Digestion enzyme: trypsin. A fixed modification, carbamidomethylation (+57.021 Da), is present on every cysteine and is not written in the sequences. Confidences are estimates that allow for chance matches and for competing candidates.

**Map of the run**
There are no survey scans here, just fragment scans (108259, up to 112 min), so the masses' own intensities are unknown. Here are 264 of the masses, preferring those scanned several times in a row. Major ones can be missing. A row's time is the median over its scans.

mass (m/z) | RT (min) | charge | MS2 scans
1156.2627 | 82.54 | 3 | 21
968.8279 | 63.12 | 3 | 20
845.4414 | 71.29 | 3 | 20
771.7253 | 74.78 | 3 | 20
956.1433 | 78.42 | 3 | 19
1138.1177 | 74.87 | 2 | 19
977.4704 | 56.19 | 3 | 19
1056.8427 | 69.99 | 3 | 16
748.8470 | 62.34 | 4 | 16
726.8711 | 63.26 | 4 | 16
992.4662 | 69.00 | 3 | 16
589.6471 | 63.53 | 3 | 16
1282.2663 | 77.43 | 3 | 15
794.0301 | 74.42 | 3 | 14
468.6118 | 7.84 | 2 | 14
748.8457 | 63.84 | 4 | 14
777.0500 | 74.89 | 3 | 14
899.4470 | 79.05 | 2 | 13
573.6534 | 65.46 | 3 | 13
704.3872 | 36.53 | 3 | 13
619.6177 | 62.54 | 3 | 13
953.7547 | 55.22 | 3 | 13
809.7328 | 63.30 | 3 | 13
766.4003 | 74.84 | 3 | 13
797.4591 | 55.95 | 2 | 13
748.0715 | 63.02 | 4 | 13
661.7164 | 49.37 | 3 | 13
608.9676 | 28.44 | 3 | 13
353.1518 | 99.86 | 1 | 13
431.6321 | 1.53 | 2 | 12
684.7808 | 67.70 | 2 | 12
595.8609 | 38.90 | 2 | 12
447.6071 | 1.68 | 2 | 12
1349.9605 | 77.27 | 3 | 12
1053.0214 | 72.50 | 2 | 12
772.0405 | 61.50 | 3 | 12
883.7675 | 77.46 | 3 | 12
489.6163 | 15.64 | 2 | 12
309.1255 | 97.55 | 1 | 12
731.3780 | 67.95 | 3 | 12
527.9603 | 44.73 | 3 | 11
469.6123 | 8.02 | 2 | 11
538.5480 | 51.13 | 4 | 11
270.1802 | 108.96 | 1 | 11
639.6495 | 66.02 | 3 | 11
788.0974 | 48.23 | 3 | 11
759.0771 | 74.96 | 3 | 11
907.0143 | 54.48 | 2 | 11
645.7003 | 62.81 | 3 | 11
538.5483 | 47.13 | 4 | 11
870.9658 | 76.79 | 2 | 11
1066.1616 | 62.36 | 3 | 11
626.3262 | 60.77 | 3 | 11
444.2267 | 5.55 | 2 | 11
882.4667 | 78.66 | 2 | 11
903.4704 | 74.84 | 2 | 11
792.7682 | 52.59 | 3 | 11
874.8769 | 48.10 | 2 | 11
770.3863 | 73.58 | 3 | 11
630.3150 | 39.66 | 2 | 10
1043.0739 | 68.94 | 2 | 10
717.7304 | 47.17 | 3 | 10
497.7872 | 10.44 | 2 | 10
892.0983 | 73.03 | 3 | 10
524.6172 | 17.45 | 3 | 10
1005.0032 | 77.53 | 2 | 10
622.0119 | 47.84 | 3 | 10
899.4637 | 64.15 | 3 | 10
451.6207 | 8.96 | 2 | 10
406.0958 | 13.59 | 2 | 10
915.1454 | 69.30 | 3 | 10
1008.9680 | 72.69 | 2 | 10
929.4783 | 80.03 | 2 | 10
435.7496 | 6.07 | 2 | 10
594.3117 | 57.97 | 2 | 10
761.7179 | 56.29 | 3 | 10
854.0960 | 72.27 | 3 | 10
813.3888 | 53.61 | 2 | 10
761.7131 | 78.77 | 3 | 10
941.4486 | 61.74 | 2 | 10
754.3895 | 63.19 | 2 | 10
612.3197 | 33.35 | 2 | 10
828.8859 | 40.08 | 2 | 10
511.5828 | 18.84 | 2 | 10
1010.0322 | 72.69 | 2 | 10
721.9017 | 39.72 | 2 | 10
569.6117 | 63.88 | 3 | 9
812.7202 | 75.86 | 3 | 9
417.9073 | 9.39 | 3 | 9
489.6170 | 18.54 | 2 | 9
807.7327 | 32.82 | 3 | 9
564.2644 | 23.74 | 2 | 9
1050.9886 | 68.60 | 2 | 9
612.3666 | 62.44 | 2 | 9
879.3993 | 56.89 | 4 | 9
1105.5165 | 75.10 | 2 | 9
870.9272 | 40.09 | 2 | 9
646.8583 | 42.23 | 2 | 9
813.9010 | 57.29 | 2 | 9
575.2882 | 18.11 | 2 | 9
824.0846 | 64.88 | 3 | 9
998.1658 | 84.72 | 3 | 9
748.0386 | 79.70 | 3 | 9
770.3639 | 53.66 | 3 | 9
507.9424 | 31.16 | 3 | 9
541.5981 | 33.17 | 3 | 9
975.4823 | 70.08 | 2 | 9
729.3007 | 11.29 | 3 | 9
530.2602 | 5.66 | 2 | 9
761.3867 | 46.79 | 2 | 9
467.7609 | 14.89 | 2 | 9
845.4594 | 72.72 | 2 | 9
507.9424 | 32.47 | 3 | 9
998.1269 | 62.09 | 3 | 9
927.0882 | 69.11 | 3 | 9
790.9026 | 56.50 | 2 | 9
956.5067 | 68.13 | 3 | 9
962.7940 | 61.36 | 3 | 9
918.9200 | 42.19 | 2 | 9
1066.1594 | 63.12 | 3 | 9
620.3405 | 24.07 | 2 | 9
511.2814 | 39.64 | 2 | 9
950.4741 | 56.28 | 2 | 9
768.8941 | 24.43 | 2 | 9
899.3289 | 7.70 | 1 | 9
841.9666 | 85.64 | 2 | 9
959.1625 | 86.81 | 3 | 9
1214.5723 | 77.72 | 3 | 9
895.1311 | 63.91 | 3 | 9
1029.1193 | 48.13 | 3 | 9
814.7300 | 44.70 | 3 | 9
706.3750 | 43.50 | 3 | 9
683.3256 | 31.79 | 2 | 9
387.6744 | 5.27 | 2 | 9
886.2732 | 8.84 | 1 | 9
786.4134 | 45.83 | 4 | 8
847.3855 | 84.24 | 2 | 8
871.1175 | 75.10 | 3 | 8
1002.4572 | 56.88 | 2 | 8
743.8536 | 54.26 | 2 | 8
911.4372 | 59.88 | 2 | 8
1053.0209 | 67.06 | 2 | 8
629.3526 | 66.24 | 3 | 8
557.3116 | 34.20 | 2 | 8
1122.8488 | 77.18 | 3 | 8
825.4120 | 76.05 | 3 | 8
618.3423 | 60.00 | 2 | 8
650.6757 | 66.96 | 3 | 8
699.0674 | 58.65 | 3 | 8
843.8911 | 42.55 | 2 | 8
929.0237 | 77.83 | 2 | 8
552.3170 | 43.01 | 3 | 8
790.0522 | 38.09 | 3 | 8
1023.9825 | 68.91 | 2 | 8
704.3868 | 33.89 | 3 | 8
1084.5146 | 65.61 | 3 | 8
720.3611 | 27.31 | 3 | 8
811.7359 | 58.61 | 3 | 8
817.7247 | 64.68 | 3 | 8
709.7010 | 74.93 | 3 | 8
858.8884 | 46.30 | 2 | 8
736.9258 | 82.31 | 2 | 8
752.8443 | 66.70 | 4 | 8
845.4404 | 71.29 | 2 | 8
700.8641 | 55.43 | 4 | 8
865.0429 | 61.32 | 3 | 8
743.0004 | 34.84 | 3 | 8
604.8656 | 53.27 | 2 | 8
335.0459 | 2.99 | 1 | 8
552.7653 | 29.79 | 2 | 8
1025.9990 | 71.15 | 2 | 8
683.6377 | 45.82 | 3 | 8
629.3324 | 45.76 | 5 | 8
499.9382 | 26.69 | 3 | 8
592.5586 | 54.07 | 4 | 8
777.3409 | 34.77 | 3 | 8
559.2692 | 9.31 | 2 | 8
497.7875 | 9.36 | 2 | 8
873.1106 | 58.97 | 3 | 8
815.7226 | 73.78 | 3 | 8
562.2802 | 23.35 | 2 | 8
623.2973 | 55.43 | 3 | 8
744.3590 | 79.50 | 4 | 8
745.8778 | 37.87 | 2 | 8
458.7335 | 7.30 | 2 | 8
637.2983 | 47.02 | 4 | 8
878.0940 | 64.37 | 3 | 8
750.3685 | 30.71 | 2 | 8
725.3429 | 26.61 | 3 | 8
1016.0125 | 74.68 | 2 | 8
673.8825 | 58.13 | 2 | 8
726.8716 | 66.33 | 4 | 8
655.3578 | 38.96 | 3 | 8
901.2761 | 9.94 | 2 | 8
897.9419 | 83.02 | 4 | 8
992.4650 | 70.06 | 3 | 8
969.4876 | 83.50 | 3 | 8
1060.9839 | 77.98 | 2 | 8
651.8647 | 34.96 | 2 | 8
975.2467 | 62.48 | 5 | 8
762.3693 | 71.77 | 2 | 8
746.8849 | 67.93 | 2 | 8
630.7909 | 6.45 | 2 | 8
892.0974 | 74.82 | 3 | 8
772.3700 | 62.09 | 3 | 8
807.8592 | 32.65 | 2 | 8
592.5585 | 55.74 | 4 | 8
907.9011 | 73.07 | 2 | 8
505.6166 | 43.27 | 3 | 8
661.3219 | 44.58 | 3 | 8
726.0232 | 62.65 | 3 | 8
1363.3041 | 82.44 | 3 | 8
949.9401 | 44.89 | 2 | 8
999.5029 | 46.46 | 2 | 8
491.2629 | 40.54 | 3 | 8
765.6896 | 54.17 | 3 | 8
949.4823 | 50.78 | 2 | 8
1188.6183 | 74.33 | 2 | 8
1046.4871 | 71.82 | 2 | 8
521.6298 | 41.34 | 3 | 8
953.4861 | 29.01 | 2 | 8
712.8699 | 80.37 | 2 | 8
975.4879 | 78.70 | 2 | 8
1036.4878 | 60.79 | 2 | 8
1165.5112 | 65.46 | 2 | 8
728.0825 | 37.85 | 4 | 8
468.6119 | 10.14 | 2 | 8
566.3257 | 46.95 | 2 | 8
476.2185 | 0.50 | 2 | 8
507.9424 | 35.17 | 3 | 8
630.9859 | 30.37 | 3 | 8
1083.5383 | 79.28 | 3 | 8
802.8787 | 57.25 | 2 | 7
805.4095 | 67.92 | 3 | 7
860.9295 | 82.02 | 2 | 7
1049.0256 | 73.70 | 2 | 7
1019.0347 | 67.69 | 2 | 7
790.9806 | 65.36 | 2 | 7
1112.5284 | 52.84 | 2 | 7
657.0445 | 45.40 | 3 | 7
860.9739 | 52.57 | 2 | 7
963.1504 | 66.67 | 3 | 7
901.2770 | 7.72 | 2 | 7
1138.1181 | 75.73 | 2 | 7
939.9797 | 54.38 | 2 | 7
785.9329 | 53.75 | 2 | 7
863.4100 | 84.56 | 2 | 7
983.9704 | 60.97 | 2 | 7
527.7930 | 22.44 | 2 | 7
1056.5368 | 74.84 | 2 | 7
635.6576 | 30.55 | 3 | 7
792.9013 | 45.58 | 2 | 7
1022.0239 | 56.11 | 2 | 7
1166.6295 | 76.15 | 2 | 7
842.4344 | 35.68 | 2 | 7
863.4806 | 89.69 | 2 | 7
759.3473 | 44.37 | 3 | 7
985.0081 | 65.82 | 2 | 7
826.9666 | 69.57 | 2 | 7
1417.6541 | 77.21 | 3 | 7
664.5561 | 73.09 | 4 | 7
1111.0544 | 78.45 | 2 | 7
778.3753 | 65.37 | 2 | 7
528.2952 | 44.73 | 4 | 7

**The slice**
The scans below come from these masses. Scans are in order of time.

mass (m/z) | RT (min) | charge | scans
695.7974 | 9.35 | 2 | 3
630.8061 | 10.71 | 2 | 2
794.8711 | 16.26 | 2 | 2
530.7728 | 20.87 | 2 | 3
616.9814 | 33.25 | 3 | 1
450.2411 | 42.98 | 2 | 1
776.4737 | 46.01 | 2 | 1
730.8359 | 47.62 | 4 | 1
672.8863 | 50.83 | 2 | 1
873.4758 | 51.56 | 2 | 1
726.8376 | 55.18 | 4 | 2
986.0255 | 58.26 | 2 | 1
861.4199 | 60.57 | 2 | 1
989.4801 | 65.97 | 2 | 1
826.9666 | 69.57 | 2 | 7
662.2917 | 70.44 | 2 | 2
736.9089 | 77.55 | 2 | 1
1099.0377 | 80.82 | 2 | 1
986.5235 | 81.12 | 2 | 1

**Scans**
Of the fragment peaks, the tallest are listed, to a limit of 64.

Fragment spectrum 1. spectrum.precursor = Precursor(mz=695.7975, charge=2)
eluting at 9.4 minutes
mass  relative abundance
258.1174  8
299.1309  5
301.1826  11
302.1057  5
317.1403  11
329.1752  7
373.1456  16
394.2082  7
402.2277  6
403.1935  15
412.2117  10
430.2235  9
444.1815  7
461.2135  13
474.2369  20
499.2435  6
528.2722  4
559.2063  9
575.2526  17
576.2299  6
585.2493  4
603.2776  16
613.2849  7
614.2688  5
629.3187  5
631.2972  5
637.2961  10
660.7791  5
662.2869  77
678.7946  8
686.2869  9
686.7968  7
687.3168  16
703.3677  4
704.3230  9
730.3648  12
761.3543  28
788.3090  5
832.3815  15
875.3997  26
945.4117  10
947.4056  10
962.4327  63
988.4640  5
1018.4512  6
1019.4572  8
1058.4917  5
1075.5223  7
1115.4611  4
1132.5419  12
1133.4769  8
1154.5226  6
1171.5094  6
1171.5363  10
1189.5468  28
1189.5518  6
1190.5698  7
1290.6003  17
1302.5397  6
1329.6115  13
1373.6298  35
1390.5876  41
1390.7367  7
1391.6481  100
Putative peptide: AWDADQTEANNR
Probability correct: 99%
Annotated peaks: 1390.5876 precursor, 474.2369 y4, 373.1456 b3, 603.2776 y5, 832.3815 y7, 947.4056 y8, 704.3230 y6, 559.2063 b5, 1133.4769 y10, 258.1174 b2, 444.1815 b4, 1018.4512 y9, 788.3090 b7, 1115.4611 y10-H2O

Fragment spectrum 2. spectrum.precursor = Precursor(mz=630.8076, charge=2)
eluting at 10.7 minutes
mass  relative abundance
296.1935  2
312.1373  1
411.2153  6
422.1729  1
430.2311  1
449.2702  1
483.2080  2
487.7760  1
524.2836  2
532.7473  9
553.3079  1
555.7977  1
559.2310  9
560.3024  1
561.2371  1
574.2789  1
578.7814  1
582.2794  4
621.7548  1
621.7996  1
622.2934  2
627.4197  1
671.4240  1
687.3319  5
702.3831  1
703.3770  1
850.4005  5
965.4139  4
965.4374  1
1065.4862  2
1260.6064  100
Putative peptide: PVVDYKHCSR
Probability correct: 99%
Annotated peaks: 1260.6064 precursor, 532.7473 y8²⁺, 559.2310 y4, 411.2153 b7-H2O²⁺, 687.3319 y5, 850.4005 y6, 582.2794 y9²⁺, 483.2080 y7²⁺, 622.2934 precursor-NH3²⁺, 296.1935 b3, 422.1729 y3, 965.4374 y7, 574.2789 b5, 702.3831 b6, 621.7996 precursor-H2O²⁺

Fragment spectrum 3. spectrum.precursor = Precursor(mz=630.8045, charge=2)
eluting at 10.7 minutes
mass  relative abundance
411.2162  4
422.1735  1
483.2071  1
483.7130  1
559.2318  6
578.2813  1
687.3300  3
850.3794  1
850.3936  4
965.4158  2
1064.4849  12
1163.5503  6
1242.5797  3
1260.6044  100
The same precursor as scan 2 and at about the same time. The peaks in common include scan 2's y3, y4, y5, y6, y7 and y7²⁺.
Putative peptide: PVVDYKHCSR
Probability correct: 99%
Annotated peaks: 1260.6044 precursor, 1064.4849 y8, 1163.5503 y9, 559.2318 y4, 411.2162 b4, 850.3936 y6, 687.3300 y5, 965.4158 y7, 422.1735 y3, 483.7130 y7²⁺ iso1, 483.2071 y7²⁺

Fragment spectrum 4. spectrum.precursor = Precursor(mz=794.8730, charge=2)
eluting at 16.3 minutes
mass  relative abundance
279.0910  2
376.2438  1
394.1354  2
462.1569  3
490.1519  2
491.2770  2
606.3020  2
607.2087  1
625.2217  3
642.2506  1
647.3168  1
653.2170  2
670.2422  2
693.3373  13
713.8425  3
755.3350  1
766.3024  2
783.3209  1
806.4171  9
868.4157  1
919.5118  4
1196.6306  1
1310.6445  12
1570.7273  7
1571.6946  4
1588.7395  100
Putative peptide: YDNGGYIISDDKTK
Probability correct: 99%
Annotated peaks: 1588.7395 precursor, 693.3373 y6, 1310.6445 y12, 806.4171 y7, 919.5118 y8, 279.0910 b2, 606.3020 y5, 490.1519 b5-NH3, 766.3024 b7-NH3, 653.2170 b6-NH3, 670.2422 b6, 491.2770 y4, 647.3168 y12-NH3²⁺, 783.3209 b7

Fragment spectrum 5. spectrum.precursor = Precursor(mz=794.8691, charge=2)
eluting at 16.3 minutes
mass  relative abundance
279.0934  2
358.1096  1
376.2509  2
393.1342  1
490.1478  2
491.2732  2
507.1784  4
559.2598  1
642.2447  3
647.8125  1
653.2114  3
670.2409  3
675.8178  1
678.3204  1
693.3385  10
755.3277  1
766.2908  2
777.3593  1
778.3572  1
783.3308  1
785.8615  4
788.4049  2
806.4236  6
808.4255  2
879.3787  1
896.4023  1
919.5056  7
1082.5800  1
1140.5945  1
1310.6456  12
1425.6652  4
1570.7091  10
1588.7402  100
Same precursor as scan 4 and at about the same time. Recurring here: that scan's b2, b6, b7, y4, y6, y7, y8 and y12.
Putative peptide: YDNGGYIISDDKTK
Probability correct: 99%
Annotated peaks: 1588.7402 precursor, 1310.6456 y12, 693.3385 y6, 919.5056 y8, 806.4236 y7, 1425.6652 y13, 785.8615 precursor-H2O²⁺, 507.1784 b5, 670.2409 b6, 653.2114 b6-NH3, 642.2447 a6, 788.4049 y7-H2O, 376.2509 y3, 490.1478 b5-NH3, 491.2732 y4, 766.2908 b7-NH3, 279.0934 b2, 783.3308 b7, 393.1342 b3, 755.3277 a7, 1082.5800 y9, 896.4023 b8, 879.3787 b8-NH3

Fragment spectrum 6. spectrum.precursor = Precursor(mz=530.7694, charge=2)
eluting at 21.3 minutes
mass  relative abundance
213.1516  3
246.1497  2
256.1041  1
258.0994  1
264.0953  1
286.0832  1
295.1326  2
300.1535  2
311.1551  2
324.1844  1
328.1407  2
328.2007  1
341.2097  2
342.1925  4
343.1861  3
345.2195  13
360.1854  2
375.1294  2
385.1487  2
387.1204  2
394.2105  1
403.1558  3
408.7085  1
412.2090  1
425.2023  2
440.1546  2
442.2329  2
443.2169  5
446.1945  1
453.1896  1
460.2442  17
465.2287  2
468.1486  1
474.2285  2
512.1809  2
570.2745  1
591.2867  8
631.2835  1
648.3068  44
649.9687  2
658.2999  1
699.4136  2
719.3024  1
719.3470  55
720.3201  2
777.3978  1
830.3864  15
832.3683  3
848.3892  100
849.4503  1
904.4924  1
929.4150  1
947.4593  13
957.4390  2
Putative peptide: LVEAGMDVAR
Probability correct: 99%
Annotated peaks: 848.3892 y8, 719.3470 y7, 648.3068 y6, 460.2442 y4, 830.3864 y8-H2O, 345.2195 y3, 947.4593 y9, 591.2867 y5, 443.2169 y4-NH3, 465.2287 y9-H2O²⁺, 474.2285 y9²⁺, 300.1535 VEA internal, 246.1497 y2, 375.1294 AGMD internal, 442.2329 y4-H2O, 360.1854 y7²⁺, 631.2835 y6-NH3, 324.1844 b3-H2O, 328.2007 y3-NH3

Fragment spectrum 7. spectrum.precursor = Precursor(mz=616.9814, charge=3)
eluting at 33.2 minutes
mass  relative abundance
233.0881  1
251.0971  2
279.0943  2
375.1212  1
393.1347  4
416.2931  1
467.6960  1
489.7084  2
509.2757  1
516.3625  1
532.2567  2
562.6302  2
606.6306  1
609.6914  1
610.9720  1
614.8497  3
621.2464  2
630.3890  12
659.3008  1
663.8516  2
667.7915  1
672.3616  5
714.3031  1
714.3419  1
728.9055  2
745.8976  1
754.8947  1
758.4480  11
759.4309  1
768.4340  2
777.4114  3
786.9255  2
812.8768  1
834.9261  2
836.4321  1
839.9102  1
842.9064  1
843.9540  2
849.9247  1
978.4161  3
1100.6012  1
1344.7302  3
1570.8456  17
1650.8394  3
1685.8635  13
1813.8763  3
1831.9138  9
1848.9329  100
Putative peptide: YDNLDKDNIQDVLRK
Probability correct: 99%
Annotated peaks: 1848.9329 precursor, 1570.8456 y13, 1685.8635 y14, 630.3890 y5, 758.4480 y6, 672.3616 y11²⁺, 393.1347 b3, 978.4161 b8, 777.4114 y13-NH3²⁺, 614.8497 y10²⁺, 251.0971 a2, 489.7084 b8²⁺, 728.9055 y12²⁺, 834.9261 y14-NH3²⁺, 279.0943 b2, 562.6302 y14³⁺, 621.2464 b5, 663.8516 y11-NH3²⁺, 667.7915 b11²⁺, 416.2931 y3, 1100.6012 y9, 842.9064 b14-H2O²⁺, 610.9720 precursor-H2O³⁺

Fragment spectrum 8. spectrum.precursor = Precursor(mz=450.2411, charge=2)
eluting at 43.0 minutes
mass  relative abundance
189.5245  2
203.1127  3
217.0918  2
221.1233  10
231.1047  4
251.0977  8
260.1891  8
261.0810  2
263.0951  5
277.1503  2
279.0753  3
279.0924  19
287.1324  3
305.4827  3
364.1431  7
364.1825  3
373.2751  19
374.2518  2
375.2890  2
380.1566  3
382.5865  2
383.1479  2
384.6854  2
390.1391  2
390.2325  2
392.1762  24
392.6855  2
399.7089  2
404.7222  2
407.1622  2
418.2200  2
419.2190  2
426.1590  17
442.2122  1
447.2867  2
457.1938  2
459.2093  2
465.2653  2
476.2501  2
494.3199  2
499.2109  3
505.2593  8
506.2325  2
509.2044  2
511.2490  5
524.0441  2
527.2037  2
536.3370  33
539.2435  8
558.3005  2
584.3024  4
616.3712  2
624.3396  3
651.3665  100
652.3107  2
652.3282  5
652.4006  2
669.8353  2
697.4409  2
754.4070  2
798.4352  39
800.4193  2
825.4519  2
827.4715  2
Putative peptide: TFDYLLK
Probability correct: 85%
Other candidates: something else - 15%
Annotated peaks: 651.3665 y5, 798.4352 y6, 536.3370 y4, 392.1762 DYL internal, 373.2751 y3, 279.0924 DY internal, 426.1590 FDY internal, 221.1233 a2, 539.2435 FDYL internal, 251.0977 DY-CO internal, 505.2593 DYLL internal, 260.1891 y2, 364.1431 b3, 499.2109 a4, 527.2037 b4, 390.2325 YLL internal, 509.2044 b4-H2O, 277.1503 YL internal

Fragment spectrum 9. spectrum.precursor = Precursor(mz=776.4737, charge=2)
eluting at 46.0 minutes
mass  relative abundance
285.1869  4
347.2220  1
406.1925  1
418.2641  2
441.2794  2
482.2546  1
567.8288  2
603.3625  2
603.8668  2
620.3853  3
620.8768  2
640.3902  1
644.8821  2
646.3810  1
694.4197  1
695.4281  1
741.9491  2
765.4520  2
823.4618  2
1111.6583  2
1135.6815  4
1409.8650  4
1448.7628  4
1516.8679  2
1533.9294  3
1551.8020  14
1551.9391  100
Putative peptide: no confident match

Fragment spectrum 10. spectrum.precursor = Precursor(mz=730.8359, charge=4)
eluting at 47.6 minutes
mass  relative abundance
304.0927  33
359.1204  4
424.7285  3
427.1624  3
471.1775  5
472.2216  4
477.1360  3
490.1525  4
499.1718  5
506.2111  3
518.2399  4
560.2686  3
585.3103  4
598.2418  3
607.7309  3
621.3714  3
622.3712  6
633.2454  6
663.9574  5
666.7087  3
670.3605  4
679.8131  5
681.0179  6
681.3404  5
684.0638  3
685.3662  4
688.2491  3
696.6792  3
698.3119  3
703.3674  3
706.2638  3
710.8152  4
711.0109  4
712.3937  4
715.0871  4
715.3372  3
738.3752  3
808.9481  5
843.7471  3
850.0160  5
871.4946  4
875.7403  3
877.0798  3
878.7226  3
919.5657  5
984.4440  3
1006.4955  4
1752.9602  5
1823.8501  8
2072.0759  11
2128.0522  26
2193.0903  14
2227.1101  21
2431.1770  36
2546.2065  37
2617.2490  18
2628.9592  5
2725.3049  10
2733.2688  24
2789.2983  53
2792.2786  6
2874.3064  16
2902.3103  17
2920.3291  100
Putative peptide: MGDADGM[+15.9949]VSGACHSTADTLRPCLQILK
Probability correct: 90%
Annotated peaks: 2920.3291 precursor, 2789.2983 y26, 2546.2065 y23, 2431.1770 y22, 304.0927 b3, 2128.0522 y19, 2227.1101 y20, 2617.2490 y24, 2725.3049 y26-CH4SO, 681.0179 y18³⁺, 1752.9602 y15, 850.0160 b24³⁺, 670.3605 y11-NH3²⁺, 359.1204 GDAD internal, 490.1525 b5, 871.4946 y7, 621.3714 y10²⁺

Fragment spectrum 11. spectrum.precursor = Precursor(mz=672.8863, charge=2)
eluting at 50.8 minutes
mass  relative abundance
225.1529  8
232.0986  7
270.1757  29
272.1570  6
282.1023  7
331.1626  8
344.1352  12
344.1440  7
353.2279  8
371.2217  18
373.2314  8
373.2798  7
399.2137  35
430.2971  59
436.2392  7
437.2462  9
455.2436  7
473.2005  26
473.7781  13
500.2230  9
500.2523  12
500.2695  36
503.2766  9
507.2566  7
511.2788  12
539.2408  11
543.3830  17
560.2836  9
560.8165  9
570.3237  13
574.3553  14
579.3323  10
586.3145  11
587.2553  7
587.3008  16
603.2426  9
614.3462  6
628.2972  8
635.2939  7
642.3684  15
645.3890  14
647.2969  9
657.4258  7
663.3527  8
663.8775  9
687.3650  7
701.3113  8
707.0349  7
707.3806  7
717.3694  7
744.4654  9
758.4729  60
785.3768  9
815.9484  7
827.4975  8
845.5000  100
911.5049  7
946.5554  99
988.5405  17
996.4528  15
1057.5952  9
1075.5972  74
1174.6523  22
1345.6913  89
Putative peptide: GLVETSTNIGILK
Probability correct: 99%
Annotated peaks: 845.5000 y8, 946.5554 y9, 1075.5972 y10, 758.4729 y7, 430.2971 y4, 500.2695 b5, 270.1757 b3, 1174.6523 y11, 371.2217 y7-NH3²⁺, 543.3830 y5, 587.3008 b6, 473.7781 y9²⁺, 663.8775 precursor-H2O²⁺, 1057.5952 y10-H2O, 827.4975 y8-H2O, 373.2798 y3, 657.4258 y6

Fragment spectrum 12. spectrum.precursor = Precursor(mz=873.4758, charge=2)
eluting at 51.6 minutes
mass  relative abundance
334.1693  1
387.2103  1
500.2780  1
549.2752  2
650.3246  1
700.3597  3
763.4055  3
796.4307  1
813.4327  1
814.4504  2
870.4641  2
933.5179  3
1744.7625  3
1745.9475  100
Putative peptide: GKDVQTALGILTYNPR
Probability correct: 90%
Annotated peaks: 1745.9475 precursor, 763.4055 y6, 933.5179 y8, 700.3597 b7, 870.4641 b9, 549.2752 y4, 650.3246 y5

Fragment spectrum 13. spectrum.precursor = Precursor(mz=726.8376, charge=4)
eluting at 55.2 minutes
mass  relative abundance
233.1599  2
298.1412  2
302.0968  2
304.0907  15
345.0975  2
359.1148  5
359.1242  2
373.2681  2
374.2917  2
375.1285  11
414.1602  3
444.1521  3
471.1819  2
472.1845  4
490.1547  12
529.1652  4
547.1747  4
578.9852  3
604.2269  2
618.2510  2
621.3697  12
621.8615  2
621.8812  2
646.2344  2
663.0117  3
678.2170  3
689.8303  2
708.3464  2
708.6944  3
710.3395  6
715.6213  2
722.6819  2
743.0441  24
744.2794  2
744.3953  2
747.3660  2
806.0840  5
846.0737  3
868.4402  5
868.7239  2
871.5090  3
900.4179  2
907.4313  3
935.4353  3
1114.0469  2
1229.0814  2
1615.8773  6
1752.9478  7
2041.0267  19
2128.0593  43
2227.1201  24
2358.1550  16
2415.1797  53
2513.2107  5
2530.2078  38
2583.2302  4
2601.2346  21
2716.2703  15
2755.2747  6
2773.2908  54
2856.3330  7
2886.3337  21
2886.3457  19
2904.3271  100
Against scan 10, this peptide measures about 15.99 Da lighter. The peaks in common include scan 10's b3, b5, y7, y10²⁺, y15, y19 and y20. Shifted by that mass: that scan's y22 to 2415.1797, y23 to 2530.2078, y24 to 2601.2346, y26 to 2773.2908.
Putative peptide: MGDADGMVSGACHSTADTLRPCLQILK
Probability correct: 99%
Annotated peaks: 2904.3271 precursor, 2773.2908 y26, 2415.1797 y22, 2128.0593 y19, 2530.2078 y23, 2227.1201 y20, 743.0441 y20³⁺, 2601.2346 y24, 2041.0267 y18, 2358.1550 y21, 2716.2703 y25, 304.0907 b3, 490.1547 b5, 621.3697 y10²⁺, 375.1285 b4, 1752.9478 y15, 2755.2747 y26-H2O, 1615.8773 y14, 359.1148 GDAD internal, 2513.2107 y23-NH3, 529.1652 b6-H2O, 547.1747 b6, 2583.2302 y24-H2O, 678.2170 b7, 871.5090 y7, 302.0968 DAD internal

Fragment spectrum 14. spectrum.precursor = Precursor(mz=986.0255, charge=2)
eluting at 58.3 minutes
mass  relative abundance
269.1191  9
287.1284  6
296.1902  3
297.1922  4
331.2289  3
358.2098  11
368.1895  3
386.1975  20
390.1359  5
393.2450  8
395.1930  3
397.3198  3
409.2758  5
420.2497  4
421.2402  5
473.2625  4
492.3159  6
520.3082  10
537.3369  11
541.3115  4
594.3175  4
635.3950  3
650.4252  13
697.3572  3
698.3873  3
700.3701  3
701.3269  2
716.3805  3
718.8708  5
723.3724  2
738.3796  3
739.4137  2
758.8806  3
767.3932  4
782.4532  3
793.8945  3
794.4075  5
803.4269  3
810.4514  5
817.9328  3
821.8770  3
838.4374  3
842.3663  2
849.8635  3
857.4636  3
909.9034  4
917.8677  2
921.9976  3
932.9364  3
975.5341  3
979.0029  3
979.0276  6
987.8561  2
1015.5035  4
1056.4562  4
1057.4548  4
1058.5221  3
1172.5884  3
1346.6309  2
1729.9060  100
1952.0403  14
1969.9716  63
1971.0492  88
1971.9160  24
Putative peptide: QIPVVLCSTGLSQEQLAK
Probability correct: 99%
Annotated peaks: 1729.9060 y16, 1971.0492 precursor, 650.4252 b6, 537.3369 b5, 520.3082 b5-NH3, 421.2402 b4-NH3, 810.4514 b7, 409.2758 IPVV internal, 767.3932 y14²⁺, 331.2289 y3, 758.8806 y14-NH3²⁺, 782.4532 a7, 716.3805 y6, 921.9976 y17²⁺, 698.3873 y6-H2O, 803.4269 y7

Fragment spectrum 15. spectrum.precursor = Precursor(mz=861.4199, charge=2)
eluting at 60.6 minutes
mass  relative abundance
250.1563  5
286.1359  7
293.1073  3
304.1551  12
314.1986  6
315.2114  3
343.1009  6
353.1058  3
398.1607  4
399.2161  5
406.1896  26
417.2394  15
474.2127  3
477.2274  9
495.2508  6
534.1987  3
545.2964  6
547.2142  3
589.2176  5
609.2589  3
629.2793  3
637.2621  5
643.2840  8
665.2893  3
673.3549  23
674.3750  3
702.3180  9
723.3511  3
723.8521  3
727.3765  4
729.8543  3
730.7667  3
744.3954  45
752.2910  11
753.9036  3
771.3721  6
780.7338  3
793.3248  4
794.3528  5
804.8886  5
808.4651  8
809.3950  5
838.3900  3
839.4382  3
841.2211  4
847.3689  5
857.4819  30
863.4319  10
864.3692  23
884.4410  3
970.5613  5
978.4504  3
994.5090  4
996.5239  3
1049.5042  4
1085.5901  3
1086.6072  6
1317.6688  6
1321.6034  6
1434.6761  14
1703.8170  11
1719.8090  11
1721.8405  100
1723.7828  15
Putative peptide: LYEACDILAQQLER
Probability correct: 99%
Annotated peaks: 1721.8405 precursor, 744.3954 y6, 857.4819 y7, 406.1896 b3, 673.3549 y5, 417.2394 y3, 304.1551 y2, 752.2910 b6, 477.2274 b4, 545.2964 y4, 637.2621 b5, 847.3689 b7-H2O, 804.8886 y13²⁺, 970.5613 y8, 1049.5042 b9, 727.3765 y6-NH3, 723.3511 y12²⁺, 723.8521 y12²⁺ iso1, 1085.5901 y9, 978.4504 b8

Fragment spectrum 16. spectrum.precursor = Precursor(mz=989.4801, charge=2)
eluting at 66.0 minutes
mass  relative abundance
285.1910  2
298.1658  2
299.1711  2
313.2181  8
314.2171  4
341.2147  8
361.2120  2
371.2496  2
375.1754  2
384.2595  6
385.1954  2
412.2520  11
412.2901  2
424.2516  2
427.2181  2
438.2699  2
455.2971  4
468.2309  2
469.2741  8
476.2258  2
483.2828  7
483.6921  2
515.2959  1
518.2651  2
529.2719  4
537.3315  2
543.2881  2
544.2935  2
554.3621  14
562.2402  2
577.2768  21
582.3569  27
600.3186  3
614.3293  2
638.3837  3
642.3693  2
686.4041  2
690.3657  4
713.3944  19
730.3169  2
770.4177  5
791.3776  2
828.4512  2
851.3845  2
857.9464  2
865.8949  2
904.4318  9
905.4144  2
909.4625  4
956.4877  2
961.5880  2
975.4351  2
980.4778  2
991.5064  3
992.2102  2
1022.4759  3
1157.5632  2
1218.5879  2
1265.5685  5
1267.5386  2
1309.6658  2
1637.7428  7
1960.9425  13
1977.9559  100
Putative peptide: AVGIAGIMGGENSMITDDVK
Probability correct: 99%
Annotated peaks: 1977.9559 precursor, 582.3569 b7, 577.2768 y5, 713.3944 b8, 554.3621 a7, 412.2520 b5, 904.4318 y18²⁺, 341.2147 b4, 469.2741 b6, 1637.7428 y16, 384.2595 a5, 1265.5685 y12, 770.4177 b9, 690.3657 y6, 1022.4759 y9, 956.4877 b11, 980.4778 precursor-H2O²⁺, 299.1711 GIAG internal, 1157.5632 b13, 361.2120 y3, 476.2258 y4

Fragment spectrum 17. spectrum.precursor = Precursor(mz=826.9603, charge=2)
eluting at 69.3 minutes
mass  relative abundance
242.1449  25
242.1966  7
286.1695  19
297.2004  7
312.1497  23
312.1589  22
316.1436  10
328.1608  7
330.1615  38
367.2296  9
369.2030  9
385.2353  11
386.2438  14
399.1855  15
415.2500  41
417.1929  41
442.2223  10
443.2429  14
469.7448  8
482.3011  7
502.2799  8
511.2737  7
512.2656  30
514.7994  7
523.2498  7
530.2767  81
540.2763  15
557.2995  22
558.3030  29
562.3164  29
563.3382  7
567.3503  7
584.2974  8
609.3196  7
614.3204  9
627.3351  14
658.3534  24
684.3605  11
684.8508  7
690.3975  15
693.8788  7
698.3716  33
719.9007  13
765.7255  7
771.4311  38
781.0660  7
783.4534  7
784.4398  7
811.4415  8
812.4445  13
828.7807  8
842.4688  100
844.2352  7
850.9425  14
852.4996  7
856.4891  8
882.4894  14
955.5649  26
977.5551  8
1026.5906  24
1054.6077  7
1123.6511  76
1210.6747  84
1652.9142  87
Putative peptide: LTDISPAIALTPLDGR
Probability correct: 99%
Annotated peaks: 842.4688 y8, 1652.9142 precursor, 1210.6747 y12, 530.2767 b5, 1123.6511 y11, 417.1929 TDIS internal, 415.2500 a4, 330.1615 b3, 771.4311 y7, 698.3716 b7, 512.2656 b5-H2O, 562.3164 y11²⁺, 955.5649 y9, 1026.5906 y10, 658.3534 y6, 312.1589 b3-H2O, 557.2995 y5, 540.2763 y5-NH3, 443.2429 b4, 882.4894 b9, 627.3351 b6, 719.9007 y14²⁺, 811.4415 b8, 977.5551 b10-H2O, 783.4534 a8, 609.3196 b6-H2O, 567.3503 PAIALT internal

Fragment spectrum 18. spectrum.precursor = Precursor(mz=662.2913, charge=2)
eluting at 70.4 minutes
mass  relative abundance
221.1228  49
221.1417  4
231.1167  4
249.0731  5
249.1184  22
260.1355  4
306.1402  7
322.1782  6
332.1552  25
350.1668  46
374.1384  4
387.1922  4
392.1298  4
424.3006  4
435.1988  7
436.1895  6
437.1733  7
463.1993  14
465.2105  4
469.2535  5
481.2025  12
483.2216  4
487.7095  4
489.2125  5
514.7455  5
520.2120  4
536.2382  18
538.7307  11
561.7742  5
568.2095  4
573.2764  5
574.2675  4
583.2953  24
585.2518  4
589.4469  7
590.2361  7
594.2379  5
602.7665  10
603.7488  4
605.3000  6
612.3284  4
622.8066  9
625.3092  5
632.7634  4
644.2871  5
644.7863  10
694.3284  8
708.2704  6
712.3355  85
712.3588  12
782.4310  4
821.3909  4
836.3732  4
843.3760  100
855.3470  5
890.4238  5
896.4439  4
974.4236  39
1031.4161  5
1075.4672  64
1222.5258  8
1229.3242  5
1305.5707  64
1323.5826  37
Putative peptide: TFTMMENFFR
Probability correct: 99%
Annotated peaks: 843.3760 y6, 712.3355 y5, 1075.4672 y8, 221.1228 a2, 350.1668 b3, 974.4236 y7, 1323.5826 precursor, 332.1552 b3-H2O, 583.2953 y4, 249.1184 b2, 463.1993 b4-H2O, 481.2025 b4, 602.7665 y9-H2O²⁺, 1222.5258 y9, 694.3284 y5-H2O, 322.1782 a3, 594.2379 b5-H2O, 469.2535 y3, 855.3470 b7, 392.1298 MME internal, 487.7095 y7²⁺, 231.1167 b2-H2O

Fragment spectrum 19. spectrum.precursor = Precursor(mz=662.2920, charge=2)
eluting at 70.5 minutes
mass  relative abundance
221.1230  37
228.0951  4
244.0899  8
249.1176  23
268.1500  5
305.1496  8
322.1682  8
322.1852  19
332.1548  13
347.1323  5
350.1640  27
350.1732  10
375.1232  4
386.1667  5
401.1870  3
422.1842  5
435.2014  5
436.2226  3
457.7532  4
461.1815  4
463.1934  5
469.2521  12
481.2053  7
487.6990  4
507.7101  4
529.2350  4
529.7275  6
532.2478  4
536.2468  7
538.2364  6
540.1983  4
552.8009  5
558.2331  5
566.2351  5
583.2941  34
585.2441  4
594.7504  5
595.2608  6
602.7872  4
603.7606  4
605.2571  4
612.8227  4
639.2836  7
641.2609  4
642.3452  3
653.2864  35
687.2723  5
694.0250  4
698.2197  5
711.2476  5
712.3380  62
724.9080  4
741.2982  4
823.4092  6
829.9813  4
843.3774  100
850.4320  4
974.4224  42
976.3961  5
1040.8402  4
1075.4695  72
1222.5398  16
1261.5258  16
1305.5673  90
Same precursor as scan 18 and at about the same time. Recurring here: that scan's b4, y3, y4, y5, y6, y7, y8 and y9.
Putative peptide: TFTMMENFFR
Probability correct: 99%
Annotated peaks: 843.3774 y6, 1075.4695 y8, 712.3380 y5, 974.4224 y7, 653.2864 precursor-H2O²⁺, 583.2941 y4, 322.1852 y2, 1222.5398 y9, 332.1548 b3-H2O, 469.2521 y3, 350.1732 b3, 244.0899 EN internal, 481.2053 b4, 538.2364 y8²⁺, 529.7275 y8-NH3²⁺, 463.1934 b4-H2O, 529.2350 y8-H2O²⁺, 741.2982 b6

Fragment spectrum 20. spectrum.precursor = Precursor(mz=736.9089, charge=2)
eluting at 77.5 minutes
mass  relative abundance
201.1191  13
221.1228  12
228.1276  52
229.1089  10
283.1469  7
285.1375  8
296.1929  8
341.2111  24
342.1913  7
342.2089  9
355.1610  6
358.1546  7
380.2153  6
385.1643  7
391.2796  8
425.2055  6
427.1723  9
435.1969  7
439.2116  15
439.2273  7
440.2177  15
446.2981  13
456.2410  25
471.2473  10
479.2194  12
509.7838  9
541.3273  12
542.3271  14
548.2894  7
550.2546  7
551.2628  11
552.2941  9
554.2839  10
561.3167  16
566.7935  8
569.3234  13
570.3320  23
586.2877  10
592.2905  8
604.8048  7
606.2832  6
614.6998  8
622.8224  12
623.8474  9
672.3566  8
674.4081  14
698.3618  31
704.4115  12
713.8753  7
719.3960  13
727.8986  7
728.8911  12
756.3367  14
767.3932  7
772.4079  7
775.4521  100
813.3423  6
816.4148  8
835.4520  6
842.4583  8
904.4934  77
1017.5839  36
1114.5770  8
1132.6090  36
Putative peptide: LNLDLETIDSIVK
Probability correct: 99%
Annotated peaks: 775.4521 y7, 904.4934 y8, 1017.5839 y9, 1132.6090 y10, 698.3618 b6, 456.2410 b4, 341.2111 b3, 561.3167 y5, 439.2116 b4-NH3, 674.4081 y6, 569.3234 b5, 446.2981 y4, 552.2941 b5-NH3, 1114.5770 b10, 727.8986 precursor-H2O²⁺

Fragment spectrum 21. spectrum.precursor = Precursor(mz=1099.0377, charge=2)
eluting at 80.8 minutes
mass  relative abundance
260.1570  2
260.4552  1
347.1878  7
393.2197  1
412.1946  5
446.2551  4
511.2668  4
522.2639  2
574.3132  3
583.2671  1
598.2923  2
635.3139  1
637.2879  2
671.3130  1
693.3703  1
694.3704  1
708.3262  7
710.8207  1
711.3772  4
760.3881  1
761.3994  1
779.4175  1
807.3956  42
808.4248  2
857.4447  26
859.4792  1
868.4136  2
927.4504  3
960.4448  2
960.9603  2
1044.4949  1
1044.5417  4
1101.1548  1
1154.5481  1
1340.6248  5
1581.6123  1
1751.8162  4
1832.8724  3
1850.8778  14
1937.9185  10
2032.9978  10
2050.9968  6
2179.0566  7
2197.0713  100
Putative peptide: VVHGEDAVPYSWPWQVSLQ
Probability correct: 99%
Annotated peaks: 807.3956 b8, 857.4447 y7, 1850.8778 b16, 1937.9185 b17, 2032.9978 b18-H2O, 347.1878 y3, 708.3262 b7, 2050.9968 b18, 412.1946 PWQ internal, 1340.6248 b12, 1751.8162 b15, 711.3772 PWQVSL internal, 511.2668 PWQV internal, 446.2551 y4, 1832.8724 b16-H2O, 574.3132 y5, 260.1570 y2, 598.2923 PWQVS internal, 637.2879 b6, 522.2639 b5, 960.4448 b17-H2O²⁺, 960.9603 b17-NH3²⁺, 1154.5481 b11, 393.2197 b4, 760.3881 y6

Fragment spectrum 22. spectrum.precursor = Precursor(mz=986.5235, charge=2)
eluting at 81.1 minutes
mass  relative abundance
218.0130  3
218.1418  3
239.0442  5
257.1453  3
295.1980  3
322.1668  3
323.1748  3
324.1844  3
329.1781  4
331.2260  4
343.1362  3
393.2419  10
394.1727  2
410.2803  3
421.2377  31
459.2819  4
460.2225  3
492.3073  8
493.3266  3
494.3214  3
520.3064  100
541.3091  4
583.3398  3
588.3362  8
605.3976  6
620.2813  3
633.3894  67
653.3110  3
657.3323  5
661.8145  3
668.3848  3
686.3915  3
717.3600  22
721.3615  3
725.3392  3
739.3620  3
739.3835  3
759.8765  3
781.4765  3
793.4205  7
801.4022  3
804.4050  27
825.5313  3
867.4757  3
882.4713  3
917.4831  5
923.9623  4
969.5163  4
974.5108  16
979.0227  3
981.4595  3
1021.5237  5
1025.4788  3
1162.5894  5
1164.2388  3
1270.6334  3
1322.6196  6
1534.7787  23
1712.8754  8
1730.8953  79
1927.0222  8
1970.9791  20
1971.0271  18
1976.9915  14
Putative peptide: QIPVVLCSTGLSQ[+0.9840]EQLAK
Probability correct: 85%
Other candidates: something else - 15%
Annotated peaks: 520.3064 b5-NH3, 1730.8953 y16, 633.3894 b6-NH3, 421.2377 b4-NH3, 804.4050 y7, 1534.7787 y14, 974.5108 y9, 1712.8754 y16-H2O, 588.3362 y5, 793.4205 b7-NH3, 1322.6196 y12, 917.4831 y8, 1162.5894 y11, 661.8145 y12²⁺, 460.2225 VLCS internal

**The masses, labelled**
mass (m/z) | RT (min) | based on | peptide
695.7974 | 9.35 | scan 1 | AWDADQTEANNR
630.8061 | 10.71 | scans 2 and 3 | PVVDYKHCSR
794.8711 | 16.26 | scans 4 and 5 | YDNGGYIISDDKTK
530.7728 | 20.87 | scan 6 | LVEAGMDVAR
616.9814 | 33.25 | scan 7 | YDNLDKDNIQDVLRK
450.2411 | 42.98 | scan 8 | TFDYLLK
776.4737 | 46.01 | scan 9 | unknown
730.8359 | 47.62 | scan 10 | MGDADGM[+15.9949]VSGACHSTADTLRPCLQILK
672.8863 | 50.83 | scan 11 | GLVETSTNIGILK
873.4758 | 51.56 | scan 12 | GKDVQTALGILTYNPR
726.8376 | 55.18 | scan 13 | MGDADGMVSGACHSTADTLRPCLQILK
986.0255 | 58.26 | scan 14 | QIPVVLCSTGLSQEQLAK
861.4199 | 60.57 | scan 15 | LYEACDILAQQLER
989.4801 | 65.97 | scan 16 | AVGIAGIMGGENSMITDDVK
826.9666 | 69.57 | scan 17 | LTDISPAIALTPLDGR
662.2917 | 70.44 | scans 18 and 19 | TFTMMENFFR
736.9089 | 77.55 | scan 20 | LNLDLETIDSIVK
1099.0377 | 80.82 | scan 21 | VVHGEDAVPYSWPWQVSLQ
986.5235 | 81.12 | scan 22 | QIPVVLCSTGLSQ[+0.9840]EQLAK